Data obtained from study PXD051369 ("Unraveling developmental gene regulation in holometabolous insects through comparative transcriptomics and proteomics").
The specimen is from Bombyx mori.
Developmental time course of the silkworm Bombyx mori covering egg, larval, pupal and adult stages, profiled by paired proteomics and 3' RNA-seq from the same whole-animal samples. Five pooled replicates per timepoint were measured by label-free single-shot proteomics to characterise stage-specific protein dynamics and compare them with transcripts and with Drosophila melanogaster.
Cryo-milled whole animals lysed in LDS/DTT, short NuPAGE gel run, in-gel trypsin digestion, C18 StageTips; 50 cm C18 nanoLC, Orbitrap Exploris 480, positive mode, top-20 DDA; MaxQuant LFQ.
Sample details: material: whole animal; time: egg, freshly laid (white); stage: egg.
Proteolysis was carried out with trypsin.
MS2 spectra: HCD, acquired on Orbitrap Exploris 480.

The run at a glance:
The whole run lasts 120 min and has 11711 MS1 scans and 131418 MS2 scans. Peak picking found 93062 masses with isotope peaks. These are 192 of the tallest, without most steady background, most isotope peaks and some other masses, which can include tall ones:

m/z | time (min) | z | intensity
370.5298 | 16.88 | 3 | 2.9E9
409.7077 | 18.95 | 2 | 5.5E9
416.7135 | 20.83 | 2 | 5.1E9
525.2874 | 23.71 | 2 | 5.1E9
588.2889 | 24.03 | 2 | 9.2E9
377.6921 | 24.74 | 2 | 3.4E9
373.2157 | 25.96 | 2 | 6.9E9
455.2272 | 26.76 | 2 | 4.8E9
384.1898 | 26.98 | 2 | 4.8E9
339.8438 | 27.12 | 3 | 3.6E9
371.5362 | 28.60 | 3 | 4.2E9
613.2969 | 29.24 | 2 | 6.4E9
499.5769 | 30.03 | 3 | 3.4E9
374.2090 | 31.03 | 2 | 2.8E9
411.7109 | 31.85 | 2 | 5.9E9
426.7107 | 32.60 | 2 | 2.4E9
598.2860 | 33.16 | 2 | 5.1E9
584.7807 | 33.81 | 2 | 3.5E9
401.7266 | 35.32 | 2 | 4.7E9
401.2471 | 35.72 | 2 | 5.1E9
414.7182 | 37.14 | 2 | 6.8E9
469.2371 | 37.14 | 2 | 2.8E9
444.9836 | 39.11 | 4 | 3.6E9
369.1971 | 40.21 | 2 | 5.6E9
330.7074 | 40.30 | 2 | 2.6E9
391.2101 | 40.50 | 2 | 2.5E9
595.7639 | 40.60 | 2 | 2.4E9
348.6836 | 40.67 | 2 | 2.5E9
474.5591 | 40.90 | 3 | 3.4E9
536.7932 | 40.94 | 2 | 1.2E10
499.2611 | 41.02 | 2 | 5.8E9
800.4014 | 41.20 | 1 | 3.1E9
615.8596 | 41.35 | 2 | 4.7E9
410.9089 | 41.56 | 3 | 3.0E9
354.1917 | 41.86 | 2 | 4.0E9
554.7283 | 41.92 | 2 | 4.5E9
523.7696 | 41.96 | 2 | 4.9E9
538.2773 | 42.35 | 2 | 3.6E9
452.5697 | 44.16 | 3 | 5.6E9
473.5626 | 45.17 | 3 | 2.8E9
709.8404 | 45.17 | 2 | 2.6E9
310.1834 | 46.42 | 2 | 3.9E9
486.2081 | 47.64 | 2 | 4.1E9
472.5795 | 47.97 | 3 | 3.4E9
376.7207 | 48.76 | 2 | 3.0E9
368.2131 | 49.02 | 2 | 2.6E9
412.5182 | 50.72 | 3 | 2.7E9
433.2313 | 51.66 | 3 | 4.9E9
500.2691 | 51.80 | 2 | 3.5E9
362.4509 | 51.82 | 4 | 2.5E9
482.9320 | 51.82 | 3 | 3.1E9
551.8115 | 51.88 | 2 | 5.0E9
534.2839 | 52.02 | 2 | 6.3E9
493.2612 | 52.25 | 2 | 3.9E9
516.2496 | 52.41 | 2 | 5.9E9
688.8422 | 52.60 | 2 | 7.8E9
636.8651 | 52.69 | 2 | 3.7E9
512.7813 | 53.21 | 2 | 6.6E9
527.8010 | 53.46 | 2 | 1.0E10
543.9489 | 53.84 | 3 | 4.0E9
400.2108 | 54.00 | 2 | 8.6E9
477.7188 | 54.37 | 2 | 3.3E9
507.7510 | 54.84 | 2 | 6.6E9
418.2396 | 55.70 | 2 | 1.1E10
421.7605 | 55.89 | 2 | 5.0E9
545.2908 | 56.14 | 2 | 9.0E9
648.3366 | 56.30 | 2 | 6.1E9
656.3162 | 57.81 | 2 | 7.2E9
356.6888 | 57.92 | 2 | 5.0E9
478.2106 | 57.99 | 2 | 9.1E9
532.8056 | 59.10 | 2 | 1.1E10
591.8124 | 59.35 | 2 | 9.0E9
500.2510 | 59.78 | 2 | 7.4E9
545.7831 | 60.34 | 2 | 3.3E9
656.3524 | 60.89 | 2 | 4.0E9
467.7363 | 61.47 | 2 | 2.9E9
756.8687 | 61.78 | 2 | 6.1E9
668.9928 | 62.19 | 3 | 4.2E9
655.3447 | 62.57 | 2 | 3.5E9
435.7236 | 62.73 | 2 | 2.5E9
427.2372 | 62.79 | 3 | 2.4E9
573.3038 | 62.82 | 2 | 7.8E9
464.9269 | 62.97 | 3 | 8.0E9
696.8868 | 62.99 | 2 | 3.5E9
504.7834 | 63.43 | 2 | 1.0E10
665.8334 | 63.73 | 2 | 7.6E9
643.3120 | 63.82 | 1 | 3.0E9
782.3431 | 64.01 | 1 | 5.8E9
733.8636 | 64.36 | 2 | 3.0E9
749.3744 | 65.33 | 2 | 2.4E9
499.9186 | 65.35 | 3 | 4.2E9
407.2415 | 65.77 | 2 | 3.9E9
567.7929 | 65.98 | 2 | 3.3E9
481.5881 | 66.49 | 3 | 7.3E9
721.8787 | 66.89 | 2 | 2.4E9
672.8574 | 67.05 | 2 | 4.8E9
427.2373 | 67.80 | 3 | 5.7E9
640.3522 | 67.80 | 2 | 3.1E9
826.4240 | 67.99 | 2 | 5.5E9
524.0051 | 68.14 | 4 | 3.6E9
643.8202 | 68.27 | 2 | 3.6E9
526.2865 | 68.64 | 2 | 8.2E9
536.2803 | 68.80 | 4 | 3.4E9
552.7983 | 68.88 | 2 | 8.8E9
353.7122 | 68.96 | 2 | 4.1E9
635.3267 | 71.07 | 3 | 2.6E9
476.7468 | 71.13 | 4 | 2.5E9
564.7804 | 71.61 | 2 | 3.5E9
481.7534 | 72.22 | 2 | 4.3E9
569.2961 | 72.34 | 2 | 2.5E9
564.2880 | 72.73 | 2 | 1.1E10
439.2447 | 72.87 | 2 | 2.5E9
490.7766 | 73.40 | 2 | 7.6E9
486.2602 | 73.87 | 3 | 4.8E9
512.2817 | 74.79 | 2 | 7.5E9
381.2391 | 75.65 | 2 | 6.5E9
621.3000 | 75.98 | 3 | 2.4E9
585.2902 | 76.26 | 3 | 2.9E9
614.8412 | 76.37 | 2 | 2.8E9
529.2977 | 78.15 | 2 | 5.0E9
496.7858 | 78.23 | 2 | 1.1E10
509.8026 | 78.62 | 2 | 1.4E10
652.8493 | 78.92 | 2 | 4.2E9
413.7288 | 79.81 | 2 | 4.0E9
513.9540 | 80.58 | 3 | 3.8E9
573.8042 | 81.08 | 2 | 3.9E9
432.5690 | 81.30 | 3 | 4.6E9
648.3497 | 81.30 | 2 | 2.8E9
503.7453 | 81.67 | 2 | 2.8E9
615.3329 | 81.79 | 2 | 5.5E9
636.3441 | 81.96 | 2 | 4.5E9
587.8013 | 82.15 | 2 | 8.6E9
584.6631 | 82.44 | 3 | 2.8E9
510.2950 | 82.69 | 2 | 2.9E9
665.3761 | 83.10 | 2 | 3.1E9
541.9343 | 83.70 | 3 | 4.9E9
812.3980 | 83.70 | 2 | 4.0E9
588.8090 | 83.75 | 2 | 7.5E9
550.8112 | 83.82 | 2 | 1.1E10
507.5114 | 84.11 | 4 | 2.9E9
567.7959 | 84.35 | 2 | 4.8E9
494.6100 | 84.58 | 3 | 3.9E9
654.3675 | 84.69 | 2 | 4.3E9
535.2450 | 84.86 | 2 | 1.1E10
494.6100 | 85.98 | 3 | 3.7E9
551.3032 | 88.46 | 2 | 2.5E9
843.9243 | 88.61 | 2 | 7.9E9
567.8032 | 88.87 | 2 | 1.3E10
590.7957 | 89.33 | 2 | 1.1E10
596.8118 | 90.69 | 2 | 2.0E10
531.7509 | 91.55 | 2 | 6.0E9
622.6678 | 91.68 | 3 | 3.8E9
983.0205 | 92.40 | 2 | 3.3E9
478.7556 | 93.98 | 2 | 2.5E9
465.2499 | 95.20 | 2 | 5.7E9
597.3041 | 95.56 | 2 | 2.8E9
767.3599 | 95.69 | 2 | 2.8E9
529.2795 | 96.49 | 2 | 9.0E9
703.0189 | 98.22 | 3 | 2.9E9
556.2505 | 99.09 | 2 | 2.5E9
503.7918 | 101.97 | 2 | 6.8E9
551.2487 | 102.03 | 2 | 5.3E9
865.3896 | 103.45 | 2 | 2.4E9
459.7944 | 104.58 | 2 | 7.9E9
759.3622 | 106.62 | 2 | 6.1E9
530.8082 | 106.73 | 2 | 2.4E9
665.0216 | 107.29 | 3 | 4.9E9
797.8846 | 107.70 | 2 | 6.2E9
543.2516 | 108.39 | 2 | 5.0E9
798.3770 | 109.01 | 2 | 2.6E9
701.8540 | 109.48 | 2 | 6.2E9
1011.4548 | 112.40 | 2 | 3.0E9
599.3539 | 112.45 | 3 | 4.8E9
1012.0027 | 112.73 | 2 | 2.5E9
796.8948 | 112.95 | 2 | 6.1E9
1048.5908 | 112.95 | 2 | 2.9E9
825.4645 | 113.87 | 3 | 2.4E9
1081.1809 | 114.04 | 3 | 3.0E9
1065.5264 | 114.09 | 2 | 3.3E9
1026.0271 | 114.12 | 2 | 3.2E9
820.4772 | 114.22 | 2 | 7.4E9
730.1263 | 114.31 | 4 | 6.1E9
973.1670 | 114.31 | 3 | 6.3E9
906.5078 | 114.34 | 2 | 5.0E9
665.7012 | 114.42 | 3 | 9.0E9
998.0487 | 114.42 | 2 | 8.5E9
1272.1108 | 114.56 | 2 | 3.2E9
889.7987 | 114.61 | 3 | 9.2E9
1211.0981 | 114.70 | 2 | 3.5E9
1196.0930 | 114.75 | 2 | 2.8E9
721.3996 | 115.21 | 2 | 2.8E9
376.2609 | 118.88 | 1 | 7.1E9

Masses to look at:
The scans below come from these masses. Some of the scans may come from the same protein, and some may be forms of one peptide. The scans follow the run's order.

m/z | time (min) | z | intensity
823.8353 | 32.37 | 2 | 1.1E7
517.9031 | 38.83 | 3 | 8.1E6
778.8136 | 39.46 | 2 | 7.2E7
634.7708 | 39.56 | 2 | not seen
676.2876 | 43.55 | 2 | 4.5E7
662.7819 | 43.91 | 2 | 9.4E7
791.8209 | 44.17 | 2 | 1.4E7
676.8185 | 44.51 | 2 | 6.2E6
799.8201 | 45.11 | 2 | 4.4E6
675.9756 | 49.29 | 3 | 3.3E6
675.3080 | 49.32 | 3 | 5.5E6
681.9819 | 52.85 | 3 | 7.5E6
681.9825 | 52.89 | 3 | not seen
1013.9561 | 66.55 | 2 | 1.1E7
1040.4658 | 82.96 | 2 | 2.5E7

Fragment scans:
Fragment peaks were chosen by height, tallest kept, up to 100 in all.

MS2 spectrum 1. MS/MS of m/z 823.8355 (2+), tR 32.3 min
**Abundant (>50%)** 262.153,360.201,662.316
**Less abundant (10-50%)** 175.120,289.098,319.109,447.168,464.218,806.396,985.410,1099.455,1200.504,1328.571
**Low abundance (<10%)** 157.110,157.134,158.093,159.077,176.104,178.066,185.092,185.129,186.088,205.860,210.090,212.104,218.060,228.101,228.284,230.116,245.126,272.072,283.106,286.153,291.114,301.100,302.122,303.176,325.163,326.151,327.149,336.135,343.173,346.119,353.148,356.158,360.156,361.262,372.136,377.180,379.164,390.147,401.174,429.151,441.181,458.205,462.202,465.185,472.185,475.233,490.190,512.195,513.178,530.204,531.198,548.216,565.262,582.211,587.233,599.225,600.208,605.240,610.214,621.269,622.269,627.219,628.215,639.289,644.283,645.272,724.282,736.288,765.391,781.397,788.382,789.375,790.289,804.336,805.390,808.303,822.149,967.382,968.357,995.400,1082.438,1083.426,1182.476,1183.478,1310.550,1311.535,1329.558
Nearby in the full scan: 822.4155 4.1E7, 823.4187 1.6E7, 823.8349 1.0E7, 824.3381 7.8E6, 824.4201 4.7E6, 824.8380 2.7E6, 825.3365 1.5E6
Fragment annotation: y1-H2O+ (157.110) | y1-NH3+ (158.093) | b2+ (159.077) | y1+ (175.120) | int(QT-H2O) (212.104) | int(GC(+57.02)) (218.060) | int(QT) (230.116) | y2-NH3+ (245.126) | y2+ (262.153) | int(C(+57.02)Q) (289.098) | a3+ (291.114) | b3-H2O+ (301.100) | b3+ (319.109) | int(GC(+57.02)Q) (346.119) | y3-NH3+ (360.156) | int(C(+57.02)QT-H2O) (372.136) | y3+ (377.180) | int(TNY) (379.164) | int(C(+57.02)QT) (390.147) | b4+ (447.168) | y4+ (464.218) | b5-H2O+ (530.204) | b5+ (548.216) | y5+ (565.262) | y6+ (662.316) | y12-NH3++ (736.288) | y7-H2O+ (804.336) | b7-NH3+ (808.303) | y8+ (985.410) | y9-NH3+ (1082.438) | y9+ (1099.455) | y10-NH3+ (1183.478) | y10+ (1200.504) | y11-H2O+ (1310.550) | y11-NH3+ (1311.535) | y11+ (1328.571)
Ranking:
#1 TGC(+57.02)QTNYC(+57.02)PTSDSR, 99%
Protein: EGF-like domain-containing protein (A0A8R2QS72)

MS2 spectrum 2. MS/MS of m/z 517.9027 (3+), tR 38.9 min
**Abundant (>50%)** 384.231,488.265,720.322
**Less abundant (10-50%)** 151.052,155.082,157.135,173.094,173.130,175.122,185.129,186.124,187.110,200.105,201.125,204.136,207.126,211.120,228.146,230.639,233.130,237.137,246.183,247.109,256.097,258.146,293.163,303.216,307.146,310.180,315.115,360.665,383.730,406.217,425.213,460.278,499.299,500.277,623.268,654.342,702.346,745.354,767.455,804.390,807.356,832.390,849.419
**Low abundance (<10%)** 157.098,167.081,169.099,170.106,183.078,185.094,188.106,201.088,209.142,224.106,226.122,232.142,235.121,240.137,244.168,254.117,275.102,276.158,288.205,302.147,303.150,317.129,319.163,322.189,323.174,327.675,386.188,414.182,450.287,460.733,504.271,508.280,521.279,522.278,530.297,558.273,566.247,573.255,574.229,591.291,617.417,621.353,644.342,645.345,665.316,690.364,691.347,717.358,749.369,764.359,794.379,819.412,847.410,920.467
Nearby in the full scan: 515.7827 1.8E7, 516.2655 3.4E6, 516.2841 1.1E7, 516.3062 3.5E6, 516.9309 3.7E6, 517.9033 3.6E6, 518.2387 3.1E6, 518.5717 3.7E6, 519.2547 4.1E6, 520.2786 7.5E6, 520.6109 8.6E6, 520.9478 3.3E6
Fragment annotation: b2-NH3+ (211.120) | b2+ (228.146) | b5++ (293.163) | y2+ (307.146) | int(PGC(+57.02)) (315.115) | int(GC(+57.02)V) (317.129) | y6++ (360.665) | y3+ (406.217) | int(PGC(+57.02)V) (414.182) | b4+ (488.265) | y4+ (566.247) | y5+ (623.268) | a6+ (717.358) | y6+ (720.322) | b6+ (745.354) | a7+ (804.390) | y7+ (807.356) | b7+ (832.390)
Ranking:
#1 ARPYPC(+57.02)SPGC(+57.02)VC(+57.02)K, 99%
Protein: EGF-like domain-containing protein (A0A8R2QS72)

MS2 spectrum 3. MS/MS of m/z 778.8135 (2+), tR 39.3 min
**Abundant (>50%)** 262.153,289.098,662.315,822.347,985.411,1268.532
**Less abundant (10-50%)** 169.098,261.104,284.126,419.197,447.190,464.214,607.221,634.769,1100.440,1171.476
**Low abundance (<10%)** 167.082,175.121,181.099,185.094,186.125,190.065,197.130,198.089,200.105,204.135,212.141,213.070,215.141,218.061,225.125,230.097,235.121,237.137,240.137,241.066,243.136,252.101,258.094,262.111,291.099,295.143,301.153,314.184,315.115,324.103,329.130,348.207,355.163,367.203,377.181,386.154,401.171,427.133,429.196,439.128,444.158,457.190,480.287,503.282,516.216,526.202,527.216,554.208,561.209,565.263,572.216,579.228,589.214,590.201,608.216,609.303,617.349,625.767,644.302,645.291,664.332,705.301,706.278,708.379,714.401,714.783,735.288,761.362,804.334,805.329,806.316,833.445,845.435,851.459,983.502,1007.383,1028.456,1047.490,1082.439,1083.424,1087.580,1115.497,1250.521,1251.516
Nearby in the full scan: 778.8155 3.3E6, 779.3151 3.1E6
Fragment annotation: int(PA) (169.098) | y1+ (175.121) | int(GC(+57.02)-CO) (190.065) | int(GC(+57.02)) (218.061) | int(C(+57.02)P-CO) (230.097) | int(C(+57.02)P) (258.094) | a3+ (261.104) | y2+ (262.153) | int(PAD) (284.126) | b3+ (289.098) | int(GC(+57.02)P) (315.115) | int(YC(+57.02)) (324.103) | int(C(+57.02)PA) (329.130) | y3+ (377.181) | b4+ (386.154) | int(PTSD) (401.171) | a5+ (429.196) | int(C(+57.02)PAD) (444.158) | y4-NH3+ (447.190) | b5+ (457.190) | y4+ (464.214) | b6-H2O+ (554.208) | y5+ (565.263) | b6+ (572.216) | int(PADYC(+57.02)) (607.221) | y11-H2O++ (625.767) | y11++ (634.769) | y6-H2O+ (644.302) | y6-NH3+ (645.291) | y6+ (662.315) | y12-NH3++ (706.278) | y12++ (714.783) | b7+ (735.288) | y7-H2O+ (804.334) | y7+ (822.347) | y8+ (985.411) | y9-H2O+ (1082.439) | y9+ (1100.440) | y10+ (1171.476) | y11-H2O+ (1250.521) | y11+ (1268.532)
Ranking:
#1 AGC(+57.02)PADYC(+57.02)PTSDSR, 99%
Protein: EGF-like domain-containing protein (A0A8R2QS72)

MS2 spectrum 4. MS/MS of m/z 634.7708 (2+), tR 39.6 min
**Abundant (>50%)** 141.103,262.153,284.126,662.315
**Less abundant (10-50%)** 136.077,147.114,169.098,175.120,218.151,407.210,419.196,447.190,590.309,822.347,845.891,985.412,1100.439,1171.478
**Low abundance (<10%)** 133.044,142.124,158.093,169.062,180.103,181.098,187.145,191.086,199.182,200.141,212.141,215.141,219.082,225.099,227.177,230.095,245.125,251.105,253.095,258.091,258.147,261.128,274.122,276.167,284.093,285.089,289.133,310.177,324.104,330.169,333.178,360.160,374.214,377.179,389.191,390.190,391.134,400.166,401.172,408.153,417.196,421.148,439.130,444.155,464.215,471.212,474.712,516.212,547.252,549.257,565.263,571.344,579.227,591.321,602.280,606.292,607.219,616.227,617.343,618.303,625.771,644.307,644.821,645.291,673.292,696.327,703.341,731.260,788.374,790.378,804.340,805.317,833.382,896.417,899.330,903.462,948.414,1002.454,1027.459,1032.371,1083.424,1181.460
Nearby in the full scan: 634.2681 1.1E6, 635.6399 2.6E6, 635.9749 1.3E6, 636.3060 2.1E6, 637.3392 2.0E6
Relative to scan 3, the neutral mass is about 288.09 Da lighter. Recurring here: that scan's y3+, y4+, y5+, y6+, y7+, y8+, y9+ and y10+. Moved by the same mass: that scan's b5+ to 169.098 (b2+ here), b6+ to 284.126 (b3+ here).
Fragment annotation: Imm-C(cam) (133.044) | Imm-Y (136.077) | a2+ (141.103) | y1-NH3+ (158.093) | b2+ (169.098) | y1+ (175.120) | y2-NH3+ (245.125) | int(C(+57.02)P) (258.091) | y2+ (262.153) | b3+ (284.126) | int(YC(+57.02)) (324.104) | y3+ (377.179) | int(PTSD) (401.172) | a4+ (419.196) | int(DYC(+57.02)) (439.130) | b4+ (447.190) | y4+ (464.215) | y5-H2O+ (547.252) | y5+ (565.263) | a5+ (579.227) | b5+ (607.219) | y6-H2O+ (644.307) | y6-NH3+ (645.291) | y6+ (662.315) | y7-H2O+ (804.340) | b7+ (805.317) | y7+ (822.347) | y8+ (985.412) | y9+ (1100.439) | y10+ (1171.478)
Ranking:
#1 PADYC(+57.02)PTSDSR, 99%
Protein: EGF-like domain-containing protein (A0A8R2QS72)

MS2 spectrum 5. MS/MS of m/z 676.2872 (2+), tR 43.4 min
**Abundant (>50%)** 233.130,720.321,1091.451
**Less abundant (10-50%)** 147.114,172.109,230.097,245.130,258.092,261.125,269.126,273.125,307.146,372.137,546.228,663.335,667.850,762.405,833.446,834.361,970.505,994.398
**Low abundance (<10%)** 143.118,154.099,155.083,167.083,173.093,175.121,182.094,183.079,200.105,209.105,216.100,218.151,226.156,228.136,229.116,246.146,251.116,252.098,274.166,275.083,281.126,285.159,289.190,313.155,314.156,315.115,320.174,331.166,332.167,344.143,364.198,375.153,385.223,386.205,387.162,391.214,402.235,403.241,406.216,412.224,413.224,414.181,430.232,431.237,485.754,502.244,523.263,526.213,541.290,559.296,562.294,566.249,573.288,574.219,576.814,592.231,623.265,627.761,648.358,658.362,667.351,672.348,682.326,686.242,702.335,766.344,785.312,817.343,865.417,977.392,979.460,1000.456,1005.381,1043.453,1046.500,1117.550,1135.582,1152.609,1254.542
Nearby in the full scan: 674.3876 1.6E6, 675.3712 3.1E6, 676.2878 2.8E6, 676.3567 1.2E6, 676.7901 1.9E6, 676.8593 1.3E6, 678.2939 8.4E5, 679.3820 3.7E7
Fragment annotation: y1+ (147.114) | int(PG) (155.083) | int(PC(+57.02)-CO) (230.097) | a2+ (233.130) | int(PC(+57.02)) (258.092) | b2+ (261.125) | int(NPG) (269.126) | int(C(+57.02)N) (275.083) | y2+ (307.146) | int(PGC(+57.02)) (315.115) | int(PC(+57.02)N) (372.137) | y3+ (406.216) | int(PGC(+57.02)V) (414.181) | int(PC(+57.02)NPG) (526.213) | y9++ (546.228) | y4+ (566.249) | int(PGC(+57.02)VC(+57.02)) (574.219) | y5+ (623.265) | y10++ (627.761) | int(PC(+57.02)NPGC(+57.02)) (686.242) | y6+ (720.321) | y7-NH3+ (817.343) | y7+ (834.361) | y8+ (994.398) | y9+ (1091.451)
Ranking:
#1 PYPC(+57.02)NPGC(+57.02)VC(+57.02)K, 99%
Protein: EGF-like domain-containing protein (A0A8R2QS72)

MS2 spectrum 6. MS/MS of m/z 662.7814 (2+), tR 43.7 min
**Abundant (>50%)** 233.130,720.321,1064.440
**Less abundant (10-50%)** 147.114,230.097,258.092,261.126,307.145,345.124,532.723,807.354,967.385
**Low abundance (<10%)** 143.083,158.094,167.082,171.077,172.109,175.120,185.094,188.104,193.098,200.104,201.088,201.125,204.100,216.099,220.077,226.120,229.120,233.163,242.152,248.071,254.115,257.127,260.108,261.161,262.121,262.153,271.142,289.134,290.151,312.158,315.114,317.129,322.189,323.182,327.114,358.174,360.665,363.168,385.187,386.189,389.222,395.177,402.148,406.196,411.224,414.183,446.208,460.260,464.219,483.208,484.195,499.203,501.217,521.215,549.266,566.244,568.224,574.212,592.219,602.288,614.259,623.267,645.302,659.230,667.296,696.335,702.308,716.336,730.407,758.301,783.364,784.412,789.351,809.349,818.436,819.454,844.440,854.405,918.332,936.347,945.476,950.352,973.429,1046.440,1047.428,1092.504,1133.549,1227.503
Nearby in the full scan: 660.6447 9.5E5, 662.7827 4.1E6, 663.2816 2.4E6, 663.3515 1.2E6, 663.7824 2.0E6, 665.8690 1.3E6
Relative to scan 2, the neutral mass is about 227.14 Da lighter. The peaks in common include that scan's y2+, y4+, y5+, y6+, y6++ and y7+. Moved by the same mass: scan 2's b4+ to 261.126 (b2+ here).
Fragment annotation: y1+ (147.114) | int(SP-H2O) (167.082) | int(SP) (185.094) | int(C(+57.02)S-CO) (220.077) | int(PC(+57.02)-CO) (230.097) | a2+ (233.130) | int(C(+57.02)S) (248.071) | int(PC(+57.02)) (258.092) | int(C(+57.02)V) (260.108) | b2+ (261.126) | y2-H2O+ (289.134) | y2+ (307.145) | int(PGC(+57.02)) (315.114) | int(GC(+57.02)V) (317.129) | int(PC(+57.02)S-H2O) (327.114) | int(PC(+57.02)S) (345.124) | y6++ (360.665) | y7-H2O++ (395.177) | int(C(+57.02)SPG) (402.148) | int(PGC(+57.02)V) (414.183) | y8++ (484.195) | int(PC(+57.02)SPG) (499.203) | y9++ (532.723) | y4+ (566.244) | int(PGC(+57.02)VC(+57.02)) (574.212) | y10++ (614.259) | y5+ (623.267) | int(PC(+57.02)SPGC(+57.02)) (659.230) | y6+ (720.321) | y7-H2O+ (789.351) | y7+ (807.354) | y8-NH3+ (950.352) | y8+ (967.385) | y9+ (1064.440) | y10+ (1227.503)
Ranking:
#1 PYPC(+57.02)SPGC(+57.02)VC(+57.02)K, 99%
Protein: EGF-like domain-containing protein (A0A8R2QS72)

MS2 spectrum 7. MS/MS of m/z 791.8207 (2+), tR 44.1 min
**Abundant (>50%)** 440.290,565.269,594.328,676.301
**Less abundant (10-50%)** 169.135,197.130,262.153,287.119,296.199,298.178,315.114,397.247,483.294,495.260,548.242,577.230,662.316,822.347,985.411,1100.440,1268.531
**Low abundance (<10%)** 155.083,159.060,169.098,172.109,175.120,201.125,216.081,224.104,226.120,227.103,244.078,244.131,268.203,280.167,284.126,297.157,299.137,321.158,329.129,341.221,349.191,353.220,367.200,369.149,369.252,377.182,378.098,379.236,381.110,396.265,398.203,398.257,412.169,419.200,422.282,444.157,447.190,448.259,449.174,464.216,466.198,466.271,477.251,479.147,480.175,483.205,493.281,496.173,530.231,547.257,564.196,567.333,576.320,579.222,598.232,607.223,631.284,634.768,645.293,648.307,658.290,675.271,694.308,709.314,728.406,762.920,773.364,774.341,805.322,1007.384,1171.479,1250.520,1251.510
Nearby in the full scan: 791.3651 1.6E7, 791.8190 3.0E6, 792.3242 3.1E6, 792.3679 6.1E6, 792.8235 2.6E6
Against scan 3, this peptide measures about 26.01 Da heavier. Recurring here: scan 3's y4+, y6+, y7+, y8+, y9+, y10+, y11+ and y11++. Shifted by that mass: that scan's b3+ to 315.114, b4+ to 412.169, b5+ to 483.205, b6+ to 598.232.
Fragment annotation: b2+ (155.083) | int(PA) (169.098) | y1+ (175.120) | y2+ (262.153) | int(PAD) (284.126) | a3+ (287.119) | b3+ (315.114) | int(C(+57.02)PA) (329.129) | y3+ (377.182) | b4+ (412.169) | int(C(+57.02)PAD) (444.157) | y4-NH3+ (447.190) | y4+ (464.216) | b5+ (483.205) | y5-H2O+ (547.257) | b6+ (598.232) | int(PADYC(+57.02)) (607.223) | y11++ (634.768) | y6-NH3+ (645.293) | y6+ (662.316) | y7-NH3+ (805.322) | y7+ (822.347) | y8+ (985.411) | y9+ (1100.440) | y10+ (1171.479) | y11-H2O+ (1250.520) | y11-NH3+ (1251.510) | y11+ (1268.531)
Ranking:
#1 (+26.02)-AGC(+57.02)PADYC(+57.02)PTSDSR, 85%
#2 something unlisted, 15%
Protein: EGF-like domain-containing protein (A0A8R2QS72)

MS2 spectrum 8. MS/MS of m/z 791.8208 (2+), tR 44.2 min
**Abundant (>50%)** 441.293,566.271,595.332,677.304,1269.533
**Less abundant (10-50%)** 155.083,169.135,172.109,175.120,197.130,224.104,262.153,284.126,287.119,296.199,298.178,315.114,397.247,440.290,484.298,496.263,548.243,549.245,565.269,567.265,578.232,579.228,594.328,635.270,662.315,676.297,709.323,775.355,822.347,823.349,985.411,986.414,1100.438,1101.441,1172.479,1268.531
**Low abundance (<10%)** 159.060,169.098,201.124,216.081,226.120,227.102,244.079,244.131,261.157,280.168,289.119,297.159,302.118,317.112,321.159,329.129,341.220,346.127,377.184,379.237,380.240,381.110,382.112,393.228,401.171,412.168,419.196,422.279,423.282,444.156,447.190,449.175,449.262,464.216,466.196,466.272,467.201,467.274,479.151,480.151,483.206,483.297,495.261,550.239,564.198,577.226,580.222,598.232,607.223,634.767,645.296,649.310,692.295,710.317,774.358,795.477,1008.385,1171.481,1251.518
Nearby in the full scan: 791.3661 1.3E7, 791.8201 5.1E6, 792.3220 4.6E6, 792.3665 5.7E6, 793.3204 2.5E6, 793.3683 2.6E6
The same precursor as scan 7 and at about the same time. Shared peaks include that scan's y4+, y6+, y7+, y8+, y9+, y10+, y11+ and y11++.
Fragment annotation: b2+ (155.083) | y1+ (175.120) | y2+ (262.153) | int(PAD) (284.126) | a3+ (287.119) | b3+ (315.114) | int(C(+57.02)PA) (329.129) | y3+ (377.184) | int(PTSD) (401.171) | b4+ (412.168) | int(C(+57.02)PAD) (444.156) | y4-NH3+ (447.190) | y4+ (464.216) | b5+ (483.206) | b6-H2O+ (580.222) | b6+ (598.232) | int(PADYC(+57.02)) (607.223) | y11++ (634.767) | y6+ (662.315) | y7+ (822.347) | y7+ M+1 (823.349) | y8+ (985.411) | y9+ (1100.438) | y10+ (1171.481) | y11+ (1268.531)
Ranking:
#1 (+26.02)-AGC(+57.02)PADYC(+57.02)PTSDSR, 90%
Protein: EGF-like domain-containing protein (A0A8R2QS72)

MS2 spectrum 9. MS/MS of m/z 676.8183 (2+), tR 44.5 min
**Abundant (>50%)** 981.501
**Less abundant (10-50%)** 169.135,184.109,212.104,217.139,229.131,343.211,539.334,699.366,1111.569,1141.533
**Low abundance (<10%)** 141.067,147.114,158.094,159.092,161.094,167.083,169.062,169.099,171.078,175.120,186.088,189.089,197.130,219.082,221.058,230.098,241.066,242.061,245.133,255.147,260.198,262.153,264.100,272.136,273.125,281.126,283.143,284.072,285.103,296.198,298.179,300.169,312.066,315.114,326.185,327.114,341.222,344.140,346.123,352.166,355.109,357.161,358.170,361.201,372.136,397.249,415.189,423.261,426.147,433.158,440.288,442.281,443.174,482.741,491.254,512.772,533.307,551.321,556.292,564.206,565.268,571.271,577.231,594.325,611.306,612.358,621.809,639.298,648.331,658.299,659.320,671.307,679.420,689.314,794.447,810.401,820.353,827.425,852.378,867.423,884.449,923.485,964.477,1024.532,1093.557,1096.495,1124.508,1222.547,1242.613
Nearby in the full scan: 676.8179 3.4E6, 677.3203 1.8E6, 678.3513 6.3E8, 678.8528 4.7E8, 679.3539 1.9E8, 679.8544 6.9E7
Fragment annotation: b1+ (141.067) | y1-NH3+ (158.094) | int(PA) (169.099) | int(PV-CO) (169.135) | y1+ (175.120) | a2+ (184.109) | int(GQ) (186.088) | int(PV) (197.130) | b2+ (212.104) | y2-NH3+ (229.131) | int(PGQ) (283.143) | int(C(+57.02)PG) (315.114) | y3-NH3+ (326.185) | y3+ (343.211) | a3+ (344.140) | int(GQC(+57.02)) (346.123) | b3-NH3+ (355.109) | int(C(+57.02)PV) (357.161) | b3+ (372.136) | y4+ (442.281) | int(C(+57.02)PGQ) (443.174) | y9-NH3++ (482.741) | y9++ (491.254) | y5+ (539.334) | y10++ (571.271) | int(PGQC(+57.02)PV) (639.298) | y6+ (699.366) | y7-NH3+ (810.401) | y7+ (827.425) | y8-NH3+ (867.423) | y8+ (884.449) | y9-NH3+ (964.477) | y9+ (981.501) | y10-NH3+ (1124.508) | y10+ (1141.533)
Ranking:
#1 (+26.02)-NAC(+57.02)PGQC(+57.02)PVPAR, 85%
#2 something unlisted, 15%
Protein: EGF-like domain-containing protein (A0A8R2QS72)

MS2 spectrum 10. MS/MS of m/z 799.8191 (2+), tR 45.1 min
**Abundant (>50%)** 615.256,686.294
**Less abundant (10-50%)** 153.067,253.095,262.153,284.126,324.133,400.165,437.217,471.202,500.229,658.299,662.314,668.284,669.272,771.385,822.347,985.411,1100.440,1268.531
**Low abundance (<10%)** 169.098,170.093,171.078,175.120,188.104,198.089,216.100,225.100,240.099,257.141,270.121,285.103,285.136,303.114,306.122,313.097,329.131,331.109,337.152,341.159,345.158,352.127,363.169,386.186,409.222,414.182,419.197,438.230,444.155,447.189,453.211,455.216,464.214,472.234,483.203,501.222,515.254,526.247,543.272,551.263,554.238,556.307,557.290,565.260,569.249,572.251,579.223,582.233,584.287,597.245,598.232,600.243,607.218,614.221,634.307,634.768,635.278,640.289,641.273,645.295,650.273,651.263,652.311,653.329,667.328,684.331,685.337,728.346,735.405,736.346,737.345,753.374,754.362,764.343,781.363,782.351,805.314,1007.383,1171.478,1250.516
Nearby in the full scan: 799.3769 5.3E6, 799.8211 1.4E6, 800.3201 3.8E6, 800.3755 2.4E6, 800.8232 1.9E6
Compared with scan 3, this peptide measures about 42.01 Da heavier. Recurring here: scan 3's y5+, y6+, y7+, y8+, y9+, y10+, y11+ and y11++. Shifted by that mass: that scan's b3+ to 331.109.
Fragment annotation: b2-H2O+ (153.067) | b2+ (171.078) | y1+ (175.120) | y2+ (262.153) | int(PAD) (284.126) | a3+ (303.114) | b3-H2O+ (313.097) | int(C(+57.02)PA) (329.131) | b3+ (331.109) | int(C(+57.02)PAD) (444.155) | y4-NH3+ (447.189) | y4+ (464.214) | y5+ (565.260) | int(PADYC(+57.02)) (607.218) | y11++ (634.768) | y6+ (662.314) | y7-NH3+ (805.314) | y7+ (822.347) | y8+ (985.411) | y9+ (1100.440) | y10+ (1171.478) | y11-H2O+ (1250.516) | y11+ (1268.531)
Ranking:
#1 (+42.01)-AGC(+57.02)PADYC(+57.02)PTSDSR, 85%
#2 something unlisted, 15%
Protein: EGF-like domain-containing protein (A0A8R2QS72)

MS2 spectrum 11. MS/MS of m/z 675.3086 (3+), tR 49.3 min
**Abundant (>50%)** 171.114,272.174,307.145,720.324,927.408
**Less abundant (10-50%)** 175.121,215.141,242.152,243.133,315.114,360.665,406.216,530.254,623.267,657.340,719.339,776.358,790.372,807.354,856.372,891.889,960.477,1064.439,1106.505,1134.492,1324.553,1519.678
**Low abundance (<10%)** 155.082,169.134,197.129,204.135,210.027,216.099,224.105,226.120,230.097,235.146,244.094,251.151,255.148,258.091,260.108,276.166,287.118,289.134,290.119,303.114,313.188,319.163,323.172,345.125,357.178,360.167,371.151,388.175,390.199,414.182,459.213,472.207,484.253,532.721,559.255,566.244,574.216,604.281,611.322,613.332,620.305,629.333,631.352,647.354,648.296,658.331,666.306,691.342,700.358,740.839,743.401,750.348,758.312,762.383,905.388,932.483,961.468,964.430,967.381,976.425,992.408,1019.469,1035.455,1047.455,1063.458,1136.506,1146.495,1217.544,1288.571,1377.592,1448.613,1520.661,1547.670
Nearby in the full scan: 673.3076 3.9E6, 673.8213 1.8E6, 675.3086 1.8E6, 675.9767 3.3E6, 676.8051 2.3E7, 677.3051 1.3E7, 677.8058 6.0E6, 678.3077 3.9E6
Compared with scan 2, this peptide measures about 472.22 Da heavier. Recurring here: that scan's y2+, y3+, y4+, y5+, y6+, y6++ and y7+. Shifted by that mass: scan 2's b2+ to 700.358 (b7+ here), b4+ to 960.477 (b9+ here).
Fragment annotation: int(PG) (155.082) | b2+ (171.114) | int(PC(+57.02)-CO) (230.097) | b3+ (242.152) | int(PC(+57.02)) (258.091) | int(C(+57.02)V) (260.108) | y2-H2O+ (289.134) | y2-NH3+ (290.119) | int(AAC(+57.02)) (303.114) | y2+ (307.145) | b4+ (313.188) | int(PGC(+57.02)) (315.114) | int(PC(+57.02)S) (345.125) | y6++ (360.665) | b8-H2O++ (390.199) | y3+ (406.216) | int(PGC(+57.02)V) (414.182) | int(AC(+57.02)AR) (459.213) | y9++ (532.721) | y4+ (566.244) | int(PGC(+57.02)VC(+57.02)) (574.216) | y5+ (623.267) | b7+ (700.358) | y6+ (720.324) | y12++ (740.839) | y13++ (776.358) | y7+ (807.354) | y14++ (856.372) | y15++ (891.889) | y16++ (927.408) | a9+ (932.483) | b9+ (960.477) | y8+ (967.381) | y9+ (1064.439) | b11+ (1217.544) | y11+ (1324.553)
Ranking:
#1 AVAAC(+57.02)ARPYPC(+57.02)SPGC(+57.02)VC(+57.02)K, 99%
Protein: EGF-like domain-containing protein (A0A8R2QS72)

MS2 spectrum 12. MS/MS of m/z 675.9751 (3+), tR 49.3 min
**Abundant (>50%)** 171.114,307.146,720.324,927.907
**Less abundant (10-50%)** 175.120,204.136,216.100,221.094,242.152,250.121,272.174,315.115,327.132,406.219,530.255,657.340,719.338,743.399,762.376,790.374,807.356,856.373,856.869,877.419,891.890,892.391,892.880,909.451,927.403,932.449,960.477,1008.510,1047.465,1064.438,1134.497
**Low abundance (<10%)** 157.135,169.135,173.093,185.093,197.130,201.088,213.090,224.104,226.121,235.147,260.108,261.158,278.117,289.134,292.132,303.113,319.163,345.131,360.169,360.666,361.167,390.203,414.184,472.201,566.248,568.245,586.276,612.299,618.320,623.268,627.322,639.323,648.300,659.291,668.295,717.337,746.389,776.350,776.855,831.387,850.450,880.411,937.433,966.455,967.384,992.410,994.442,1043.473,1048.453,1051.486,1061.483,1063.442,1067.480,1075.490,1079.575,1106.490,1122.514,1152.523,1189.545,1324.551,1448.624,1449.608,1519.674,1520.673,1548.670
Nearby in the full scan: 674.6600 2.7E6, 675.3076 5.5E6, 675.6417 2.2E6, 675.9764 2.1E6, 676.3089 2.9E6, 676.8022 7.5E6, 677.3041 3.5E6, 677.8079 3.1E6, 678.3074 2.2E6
Fragment annotation: b2+ (171.114) | b3+ (242.152) | y2-H2O+ (289.134) | int(AAC(+57.02)) (303.113) | y2+ (307.146) | int(PGC(+57.02)) (315.115) | y6++ (360.666) | y6++ M+1 (361.167) | b8-H2O++ (390.203) | y3+ (406.219) | int(PGC(+57.02)V) (414.184) | y4+ (566.248) | y5+ (623.268) | y6+ (720.324) | y13++ (776.350) | y13++ M+1 (776.855) | y7+ (807.356) | y14++ (856.373) | y14++ M+1 (856.869) | y15++ (891.890) | y15++ M+1 (892.391) | y16++ (927.403) | y16++ M+1 (927.907) | b9+ (960.477) | y8+ (967.384) | y9+ (1064.438) | y11+ (1324.551)
Ranking:
#1 AVAAC(+57.02)ARPYPC(+57.02)SPGC(+57.02)VC(+57.02)K via the M+2 peak, 99%
Protein: EGF-like domain-containing protein (A0A8R2QS72)

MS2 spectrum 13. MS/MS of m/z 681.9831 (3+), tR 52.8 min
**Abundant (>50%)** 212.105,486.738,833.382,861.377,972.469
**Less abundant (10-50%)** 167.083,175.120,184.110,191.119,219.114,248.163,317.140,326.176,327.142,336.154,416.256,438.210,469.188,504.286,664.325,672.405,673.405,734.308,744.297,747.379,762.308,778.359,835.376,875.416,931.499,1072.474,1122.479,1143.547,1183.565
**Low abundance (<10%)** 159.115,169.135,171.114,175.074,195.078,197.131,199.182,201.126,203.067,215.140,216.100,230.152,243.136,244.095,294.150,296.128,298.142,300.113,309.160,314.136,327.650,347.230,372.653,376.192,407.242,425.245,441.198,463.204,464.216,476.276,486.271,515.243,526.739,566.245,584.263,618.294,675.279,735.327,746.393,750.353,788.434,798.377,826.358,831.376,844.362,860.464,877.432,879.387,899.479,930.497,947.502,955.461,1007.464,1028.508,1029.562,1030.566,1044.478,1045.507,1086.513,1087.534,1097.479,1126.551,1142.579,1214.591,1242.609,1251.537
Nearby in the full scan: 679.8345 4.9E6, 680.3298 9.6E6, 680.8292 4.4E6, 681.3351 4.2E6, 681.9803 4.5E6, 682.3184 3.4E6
Fragment annotation: b2-NH3+ (300.113) | int(PNP) (309.160) | b2+ (317.140) | b6-H2O++ (372.653) | y7++ (438.210) | int(PPNC(+57.02)) (469.188) | y8++ (486.738) | y4+ (504.286) | b4+ (515.243) | int(PPNC(+57.02)P) (566.245) | b5+ (675.279) | a6+ (734.308) | b6-H2O+ (744.297) | b6+ (762.308) | y6+ (778.359) | a7+ (833.382) | b7+ (861.377) | y7+ (875.416) | y8+ (972.469) | a9+ (1044.478) | b9+ (1072.474) | y9+ (1086.513) | y10+ (1183.565)
Ranking:
#1 C(+57.02)RPTC(+57.02)SVPNPPNC(+57.02)PPYK, 99%
Protein: EGF-like domain-containing protein (A0A8R2QS72)

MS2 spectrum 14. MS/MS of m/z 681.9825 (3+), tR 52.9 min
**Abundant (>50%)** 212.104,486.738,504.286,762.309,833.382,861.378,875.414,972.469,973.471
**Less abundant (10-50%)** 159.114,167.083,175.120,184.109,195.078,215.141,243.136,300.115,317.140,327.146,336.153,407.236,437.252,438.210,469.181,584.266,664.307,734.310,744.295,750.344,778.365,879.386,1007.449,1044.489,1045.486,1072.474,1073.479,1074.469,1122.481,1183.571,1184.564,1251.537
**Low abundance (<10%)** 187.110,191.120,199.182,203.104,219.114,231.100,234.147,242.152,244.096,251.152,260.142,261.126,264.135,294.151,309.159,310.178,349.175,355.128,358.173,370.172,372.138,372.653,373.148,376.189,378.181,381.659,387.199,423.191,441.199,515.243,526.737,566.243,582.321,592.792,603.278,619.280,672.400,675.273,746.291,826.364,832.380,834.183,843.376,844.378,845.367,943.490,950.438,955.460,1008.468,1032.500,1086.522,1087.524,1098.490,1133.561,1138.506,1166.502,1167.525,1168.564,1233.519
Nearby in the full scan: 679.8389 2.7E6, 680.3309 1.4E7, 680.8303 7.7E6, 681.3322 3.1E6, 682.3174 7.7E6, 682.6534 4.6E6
The same precursor as scan 13 and at about the same time. The peaks in common include scan 13's y4+, y6+, y7+, y7++, y8+, y8++, y9+ and y10+.
Fragment annotation: b2-NH3+ (300.115) | int(PNP) (309.159) | y2+ (310.178) | b2+ (317.140) | int(PNC(+57.02)) (372.138) | b6-H2O++ (372.653) | b6-NH3++ (373.148) | b6++ (381.659) | y3+ (407.236) | y7++ (438.210) | y8++ (486.738) | y4+ (504.286) | b4+ (515.243) | int(PPNC(+57.02)P) (566.243) | b5+ (675.273) | a6+ (734.310) | b6-H2O+ (744.295) | b6+ (762.309) | y6+ (778.365) | a7+ (833.382) | b7-H2O+ (843.376) | b7+ (861.378) | y7+ (875.414) | y8+ (972.469) | y8+ M+1 (973.471) | b9+ (1072.474) | b9+ M+1 (1073.479) | y9+ (1086.522) | y9+ M+1 (1087.524) | y10+ (1183.571)
Ranking:
#1 C(+57.02)RPTC(+57.02)SVPNPPNC(+57.02)PPYK, 99%
Protein: EGF-like domain-containing protein (A0A8R2QS72)

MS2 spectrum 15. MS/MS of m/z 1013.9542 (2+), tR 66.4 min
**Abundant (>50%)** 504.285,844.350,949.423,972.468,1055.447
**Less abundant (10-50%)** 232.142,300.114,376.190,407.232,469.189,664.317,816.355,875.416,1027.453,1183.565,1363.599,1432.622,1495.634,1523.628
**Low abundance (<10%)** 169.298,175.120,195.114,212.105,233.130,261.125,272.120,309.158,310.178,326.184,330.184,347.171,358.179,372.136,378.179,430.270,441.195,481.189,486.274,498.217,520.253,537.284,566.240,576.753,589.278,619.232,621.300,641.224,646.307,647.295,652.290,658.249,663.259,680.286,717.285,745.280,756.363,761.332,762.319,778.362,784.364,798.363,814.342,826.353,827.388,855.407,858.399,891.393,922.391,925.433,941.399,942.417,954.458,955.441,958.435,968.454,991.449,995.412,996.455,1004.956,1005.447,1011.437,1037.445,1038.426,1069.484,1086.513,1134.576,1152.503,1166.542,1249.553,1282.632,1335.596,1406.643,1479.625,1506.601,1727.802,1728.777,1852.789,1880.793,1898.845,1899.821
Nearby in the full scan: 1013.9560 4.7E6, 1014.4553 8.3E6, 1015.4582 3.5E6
Compared with scan 14, the neutral mass is about 17.03 Da lighter. Shared peaks include scan 14's y2+, y3+, y4+, y6+, y7+, y8+, y9+ and y10+. Shifted by that mass: scan 14's b2+ to 300.114, b4+ to 498.217, b5+ to 658.249, b6+ to 745.280, b7+ to 844.350.
Fragment annotation: int(PP) (195.114) | int(PN) (212.105) | int(PY-CO) (233.130) | int(PY) (261.125) | a2+ (272.120) | b2+ (300.114) | int(PNP) (309.158) | y2+ (310.178) | int(PPY) (358.179) | int(PNC(+57.02)) (372.136) | y3+ (407.232) | int(PPNC(+57.02)) (469.189) | b4-NH3+ (481.189) | y4-H2O+ (486.274) | b4+ (498.217) | y4+ (504.285) | int(PNPPN) (520.253) | int(PPNC(+57.02)P) (566.240) | b10++ (576.753) | b5-NH3+ (641.224) | y5-NH3+ (647.295) | b5+ (658.249) | y5+ (664.317) | int(PNPPNC(+57.02)) (680.286) | a6+ (717.285) | b6+ (745.280) | y6-NH3+ (761.332) | b13++ (762.319) | y6+ (778.362) | a7+ (816.355) | b7+ (844.350) | y7+ (875.416) | b8+ (941.399) | y8-NH3+ (955.441) | y8+ (972.468) | precursor-H2O++ (1004.956) | precursor-NH3++ (1005.447) | a9+ (1027.453) | b9-H2O+ (1037.445) | b9-NH3+ (1038.426) | b9+ (1055.447) | y9-NH3+ (1069.484) | y9+ (1086.513) | b10+ (1152.503) | y10-NH3+ (1166.542) | y10+ (1183.565) | b11+ (1249.553) | y11+ (1282.632) | a12+ (1335.596) | b12+ (1363.599) | a13+ (1495.634) | b13-NH3+ (1506.601) | b13+ (1523.628) | y15+ (1727.802) | b16+ (1880.793)
Ranking:
#1 C(+39.99)RPTC(+57.02)SVPNPPNC(+57.02)PPYK, 75%
#2 something unlisted, 25%
Protein: EGF-like domain-containing protein (A0A8R2QS72), if the peptide is right

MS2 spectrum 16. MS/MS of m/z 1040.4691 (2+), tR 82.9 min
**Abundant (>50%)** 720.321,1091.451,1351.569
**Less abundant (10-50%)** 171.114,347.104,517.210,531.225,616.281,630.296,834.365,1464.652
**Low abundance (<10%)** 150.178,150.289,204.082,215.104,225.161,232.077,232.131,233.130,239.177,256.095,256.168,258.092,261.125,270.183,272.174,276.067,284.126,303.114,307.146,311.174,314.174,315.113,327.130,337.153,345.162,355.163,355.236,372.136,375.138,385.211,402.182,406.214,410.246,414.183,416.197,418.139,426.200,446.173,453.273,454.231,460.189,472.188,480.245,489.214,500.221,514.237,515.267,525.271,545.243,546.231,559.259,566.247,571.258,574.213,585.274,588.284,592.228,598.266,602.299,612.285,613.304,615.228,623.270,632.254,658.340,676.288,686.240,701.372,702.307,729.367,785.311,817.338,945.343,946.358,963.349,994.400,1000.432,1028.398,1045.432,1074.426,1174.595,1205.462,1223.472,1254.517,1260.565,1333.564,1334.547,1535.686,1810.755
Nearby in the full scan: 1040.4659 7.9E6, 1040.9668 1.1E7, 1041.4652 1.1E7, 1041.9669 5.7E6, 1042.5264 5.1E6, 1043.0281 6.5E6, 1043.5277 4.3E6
Relative to scan 5, this peptide measures about 728.36 Da heavier. Recurring here: scan 5's y3+, y4+, y5+, y6+, y7+, y8+, y9+ and y9++.
Fragment annotation: b2+ (171.114) | int(C(+57.02)A-CO) (204.082) | int(VD) (215.104) | int(C(+57.02)A) (232.077) | int(PY-CO) (233.130) | int(PC(+57.02)) (258.092) | int(PY) (261.125) | b3+ (270.183) | int(DC(+57.02)) (276.067) | y2+ (307.146) | int(VVD) (314.174) | int(PGC(+57.02)) (315.113) | int(C(+57.02)AL) (345.162) | int(DC(+57.02)A) (347.104) | int(PC(+57.02)N) (372.136) | int(VDC(+57.02)) (375.138) | b4+ (385.211) | y3+ (406.214) | int(PGC(+57.02)V) (414.183) | int(VDC(+57.02)A) (446.173) | int(DC(+57.02)AL) (460.189) | b5+ (545.243) | y9++ (546.231) | y4+ (566.247) | int(PGC(+57.02)VC(+57.02)) (574.213) | a6+ (588.284) | b6-H2O+ (598.266) | b6+ (616.281) | y5+ (623.270) | int(PYPC(+57.02)N) (632.254) | y11++ (676.288) | int(PC(+57.02)NPGC(+57.02)) (686.240) | a7+ (701.372) | y6+ (720.321) | b7+ (729.367) | y7-NH3+ (817.338) | y7+ (834.365) | y8+ (994.400) | y9-NH3+ (1074.426) | y9+ (1091.451) | y10+ (1254.517) | y11-NH3+ (1334.547) | y11+ (1351.569) | y12+ (1464.652) | y13+ (1535.686) | y15+ (1810.755)
Ranking:
#1 AVVDC(+57.02)ALPYPC(+57.02)NPGC(+57.02)VC(+57.02)K, 99%
Protein: EGF-like domain-containing protein (A0A8R2QS72)

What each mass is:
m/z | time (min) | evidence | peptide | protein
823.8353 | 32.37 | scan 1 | TGC(+57.02)QTNYC(+57.02)PTSDSR | EGF-like domain-containing protein (A0A8R2QS72)
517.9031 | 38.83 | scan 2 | ARPYPC(+57.02)SPGC(+57.02)VC(+57.02)K | EGF-like domain-containing protein (A0A8R2QS72)
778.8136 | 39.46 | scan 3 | AGC(+57.02)PADYC(+57.02)PTSDSR | EGF-like domain-containing protein (A0A8R2QS72)
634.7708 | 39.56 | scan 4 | PADYC(+57.02)PTSDSR | EGF-like domain-containing protein (A0A8R2QS72)
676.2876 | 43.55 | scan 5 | PYPC(+57.02)NPGC(+57.02)VC(+57.02)K | EGF-like domain-containing protein (A0A8R2QS72)
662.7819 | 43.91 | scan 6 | PYPC(+57.02)SPGC(+57.02)VC(+57.02)K | EGF-like domain-containing protein (A0A8R2QS72)
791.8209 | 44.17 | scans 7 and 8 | (+26.02)-AGC(+57.02)PADYC(+57.02)PTSDSR | EGF-like domain-containing protein (A0A8R2QS72)
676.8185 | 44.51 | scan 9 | (+26.02)-NAC(+57.02)PGQC(+57.02)PVPAR | EGF-like domain-containing protein (A0A8R2QS72)
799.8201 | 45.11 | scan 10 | (+42.01)-AGC(+57.02)PADYC(+57.02)PTSDSR | EGF-like domain-containing protein (A0A8R2QS72)
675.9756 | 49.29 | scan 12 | AVAAC(+57.02)ARPYPC(+57.02)SPGC(+57.02)VC(+57.02)K via the M+2 peak | EGF-like domain-containing protein (A0A8R2QS72)
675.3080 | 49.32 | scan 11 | AVAAC(+57.02)ARPYPC(+57.02)SPGC(+57.02)VC(+57.02)K | EGF-like domain-containing protein (A0A8R2QS72)
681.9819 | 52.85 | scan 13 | C(+57.02)RPTC(+57.02)SVPNPPNC(+57.02)PPYK | EGF-like domain-containing protein (A0A8R2QS72)
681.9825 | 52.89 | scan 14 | C(+57.02)RPTC(+57.02)SVPNPPNC(+57.02)PPYK | EGF-like domain-containing protein (A0A8R2QS72)
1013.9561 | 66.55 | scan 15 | C(+39.99)RPTC(+57.02)SVPNPPNC(+57.02)PPYK (uncertain) | EGF-like domain-containing protein (A0A8R2QS72), if the peptide is right
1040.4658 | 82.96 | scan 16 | AVVDC(+57.02)ALPYPC(+57.02)NPGC(+57.02)VC(+57.02)K | EGF-like domain-containing protein (A0A8R2QS72)

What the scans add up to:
- Scans 1, 2, 3, 4, 5, 6, 7, 8, 9, 10, 11, 12, 13, 14 and 16: 10 peptides of EGF-like domain-containing protein (A0A8R2QS72). These scans cover residues 337-365, 413-441, 597-610, 618-628 and 1532-1563 of its 2411 residues. Scan 15 may belong here too.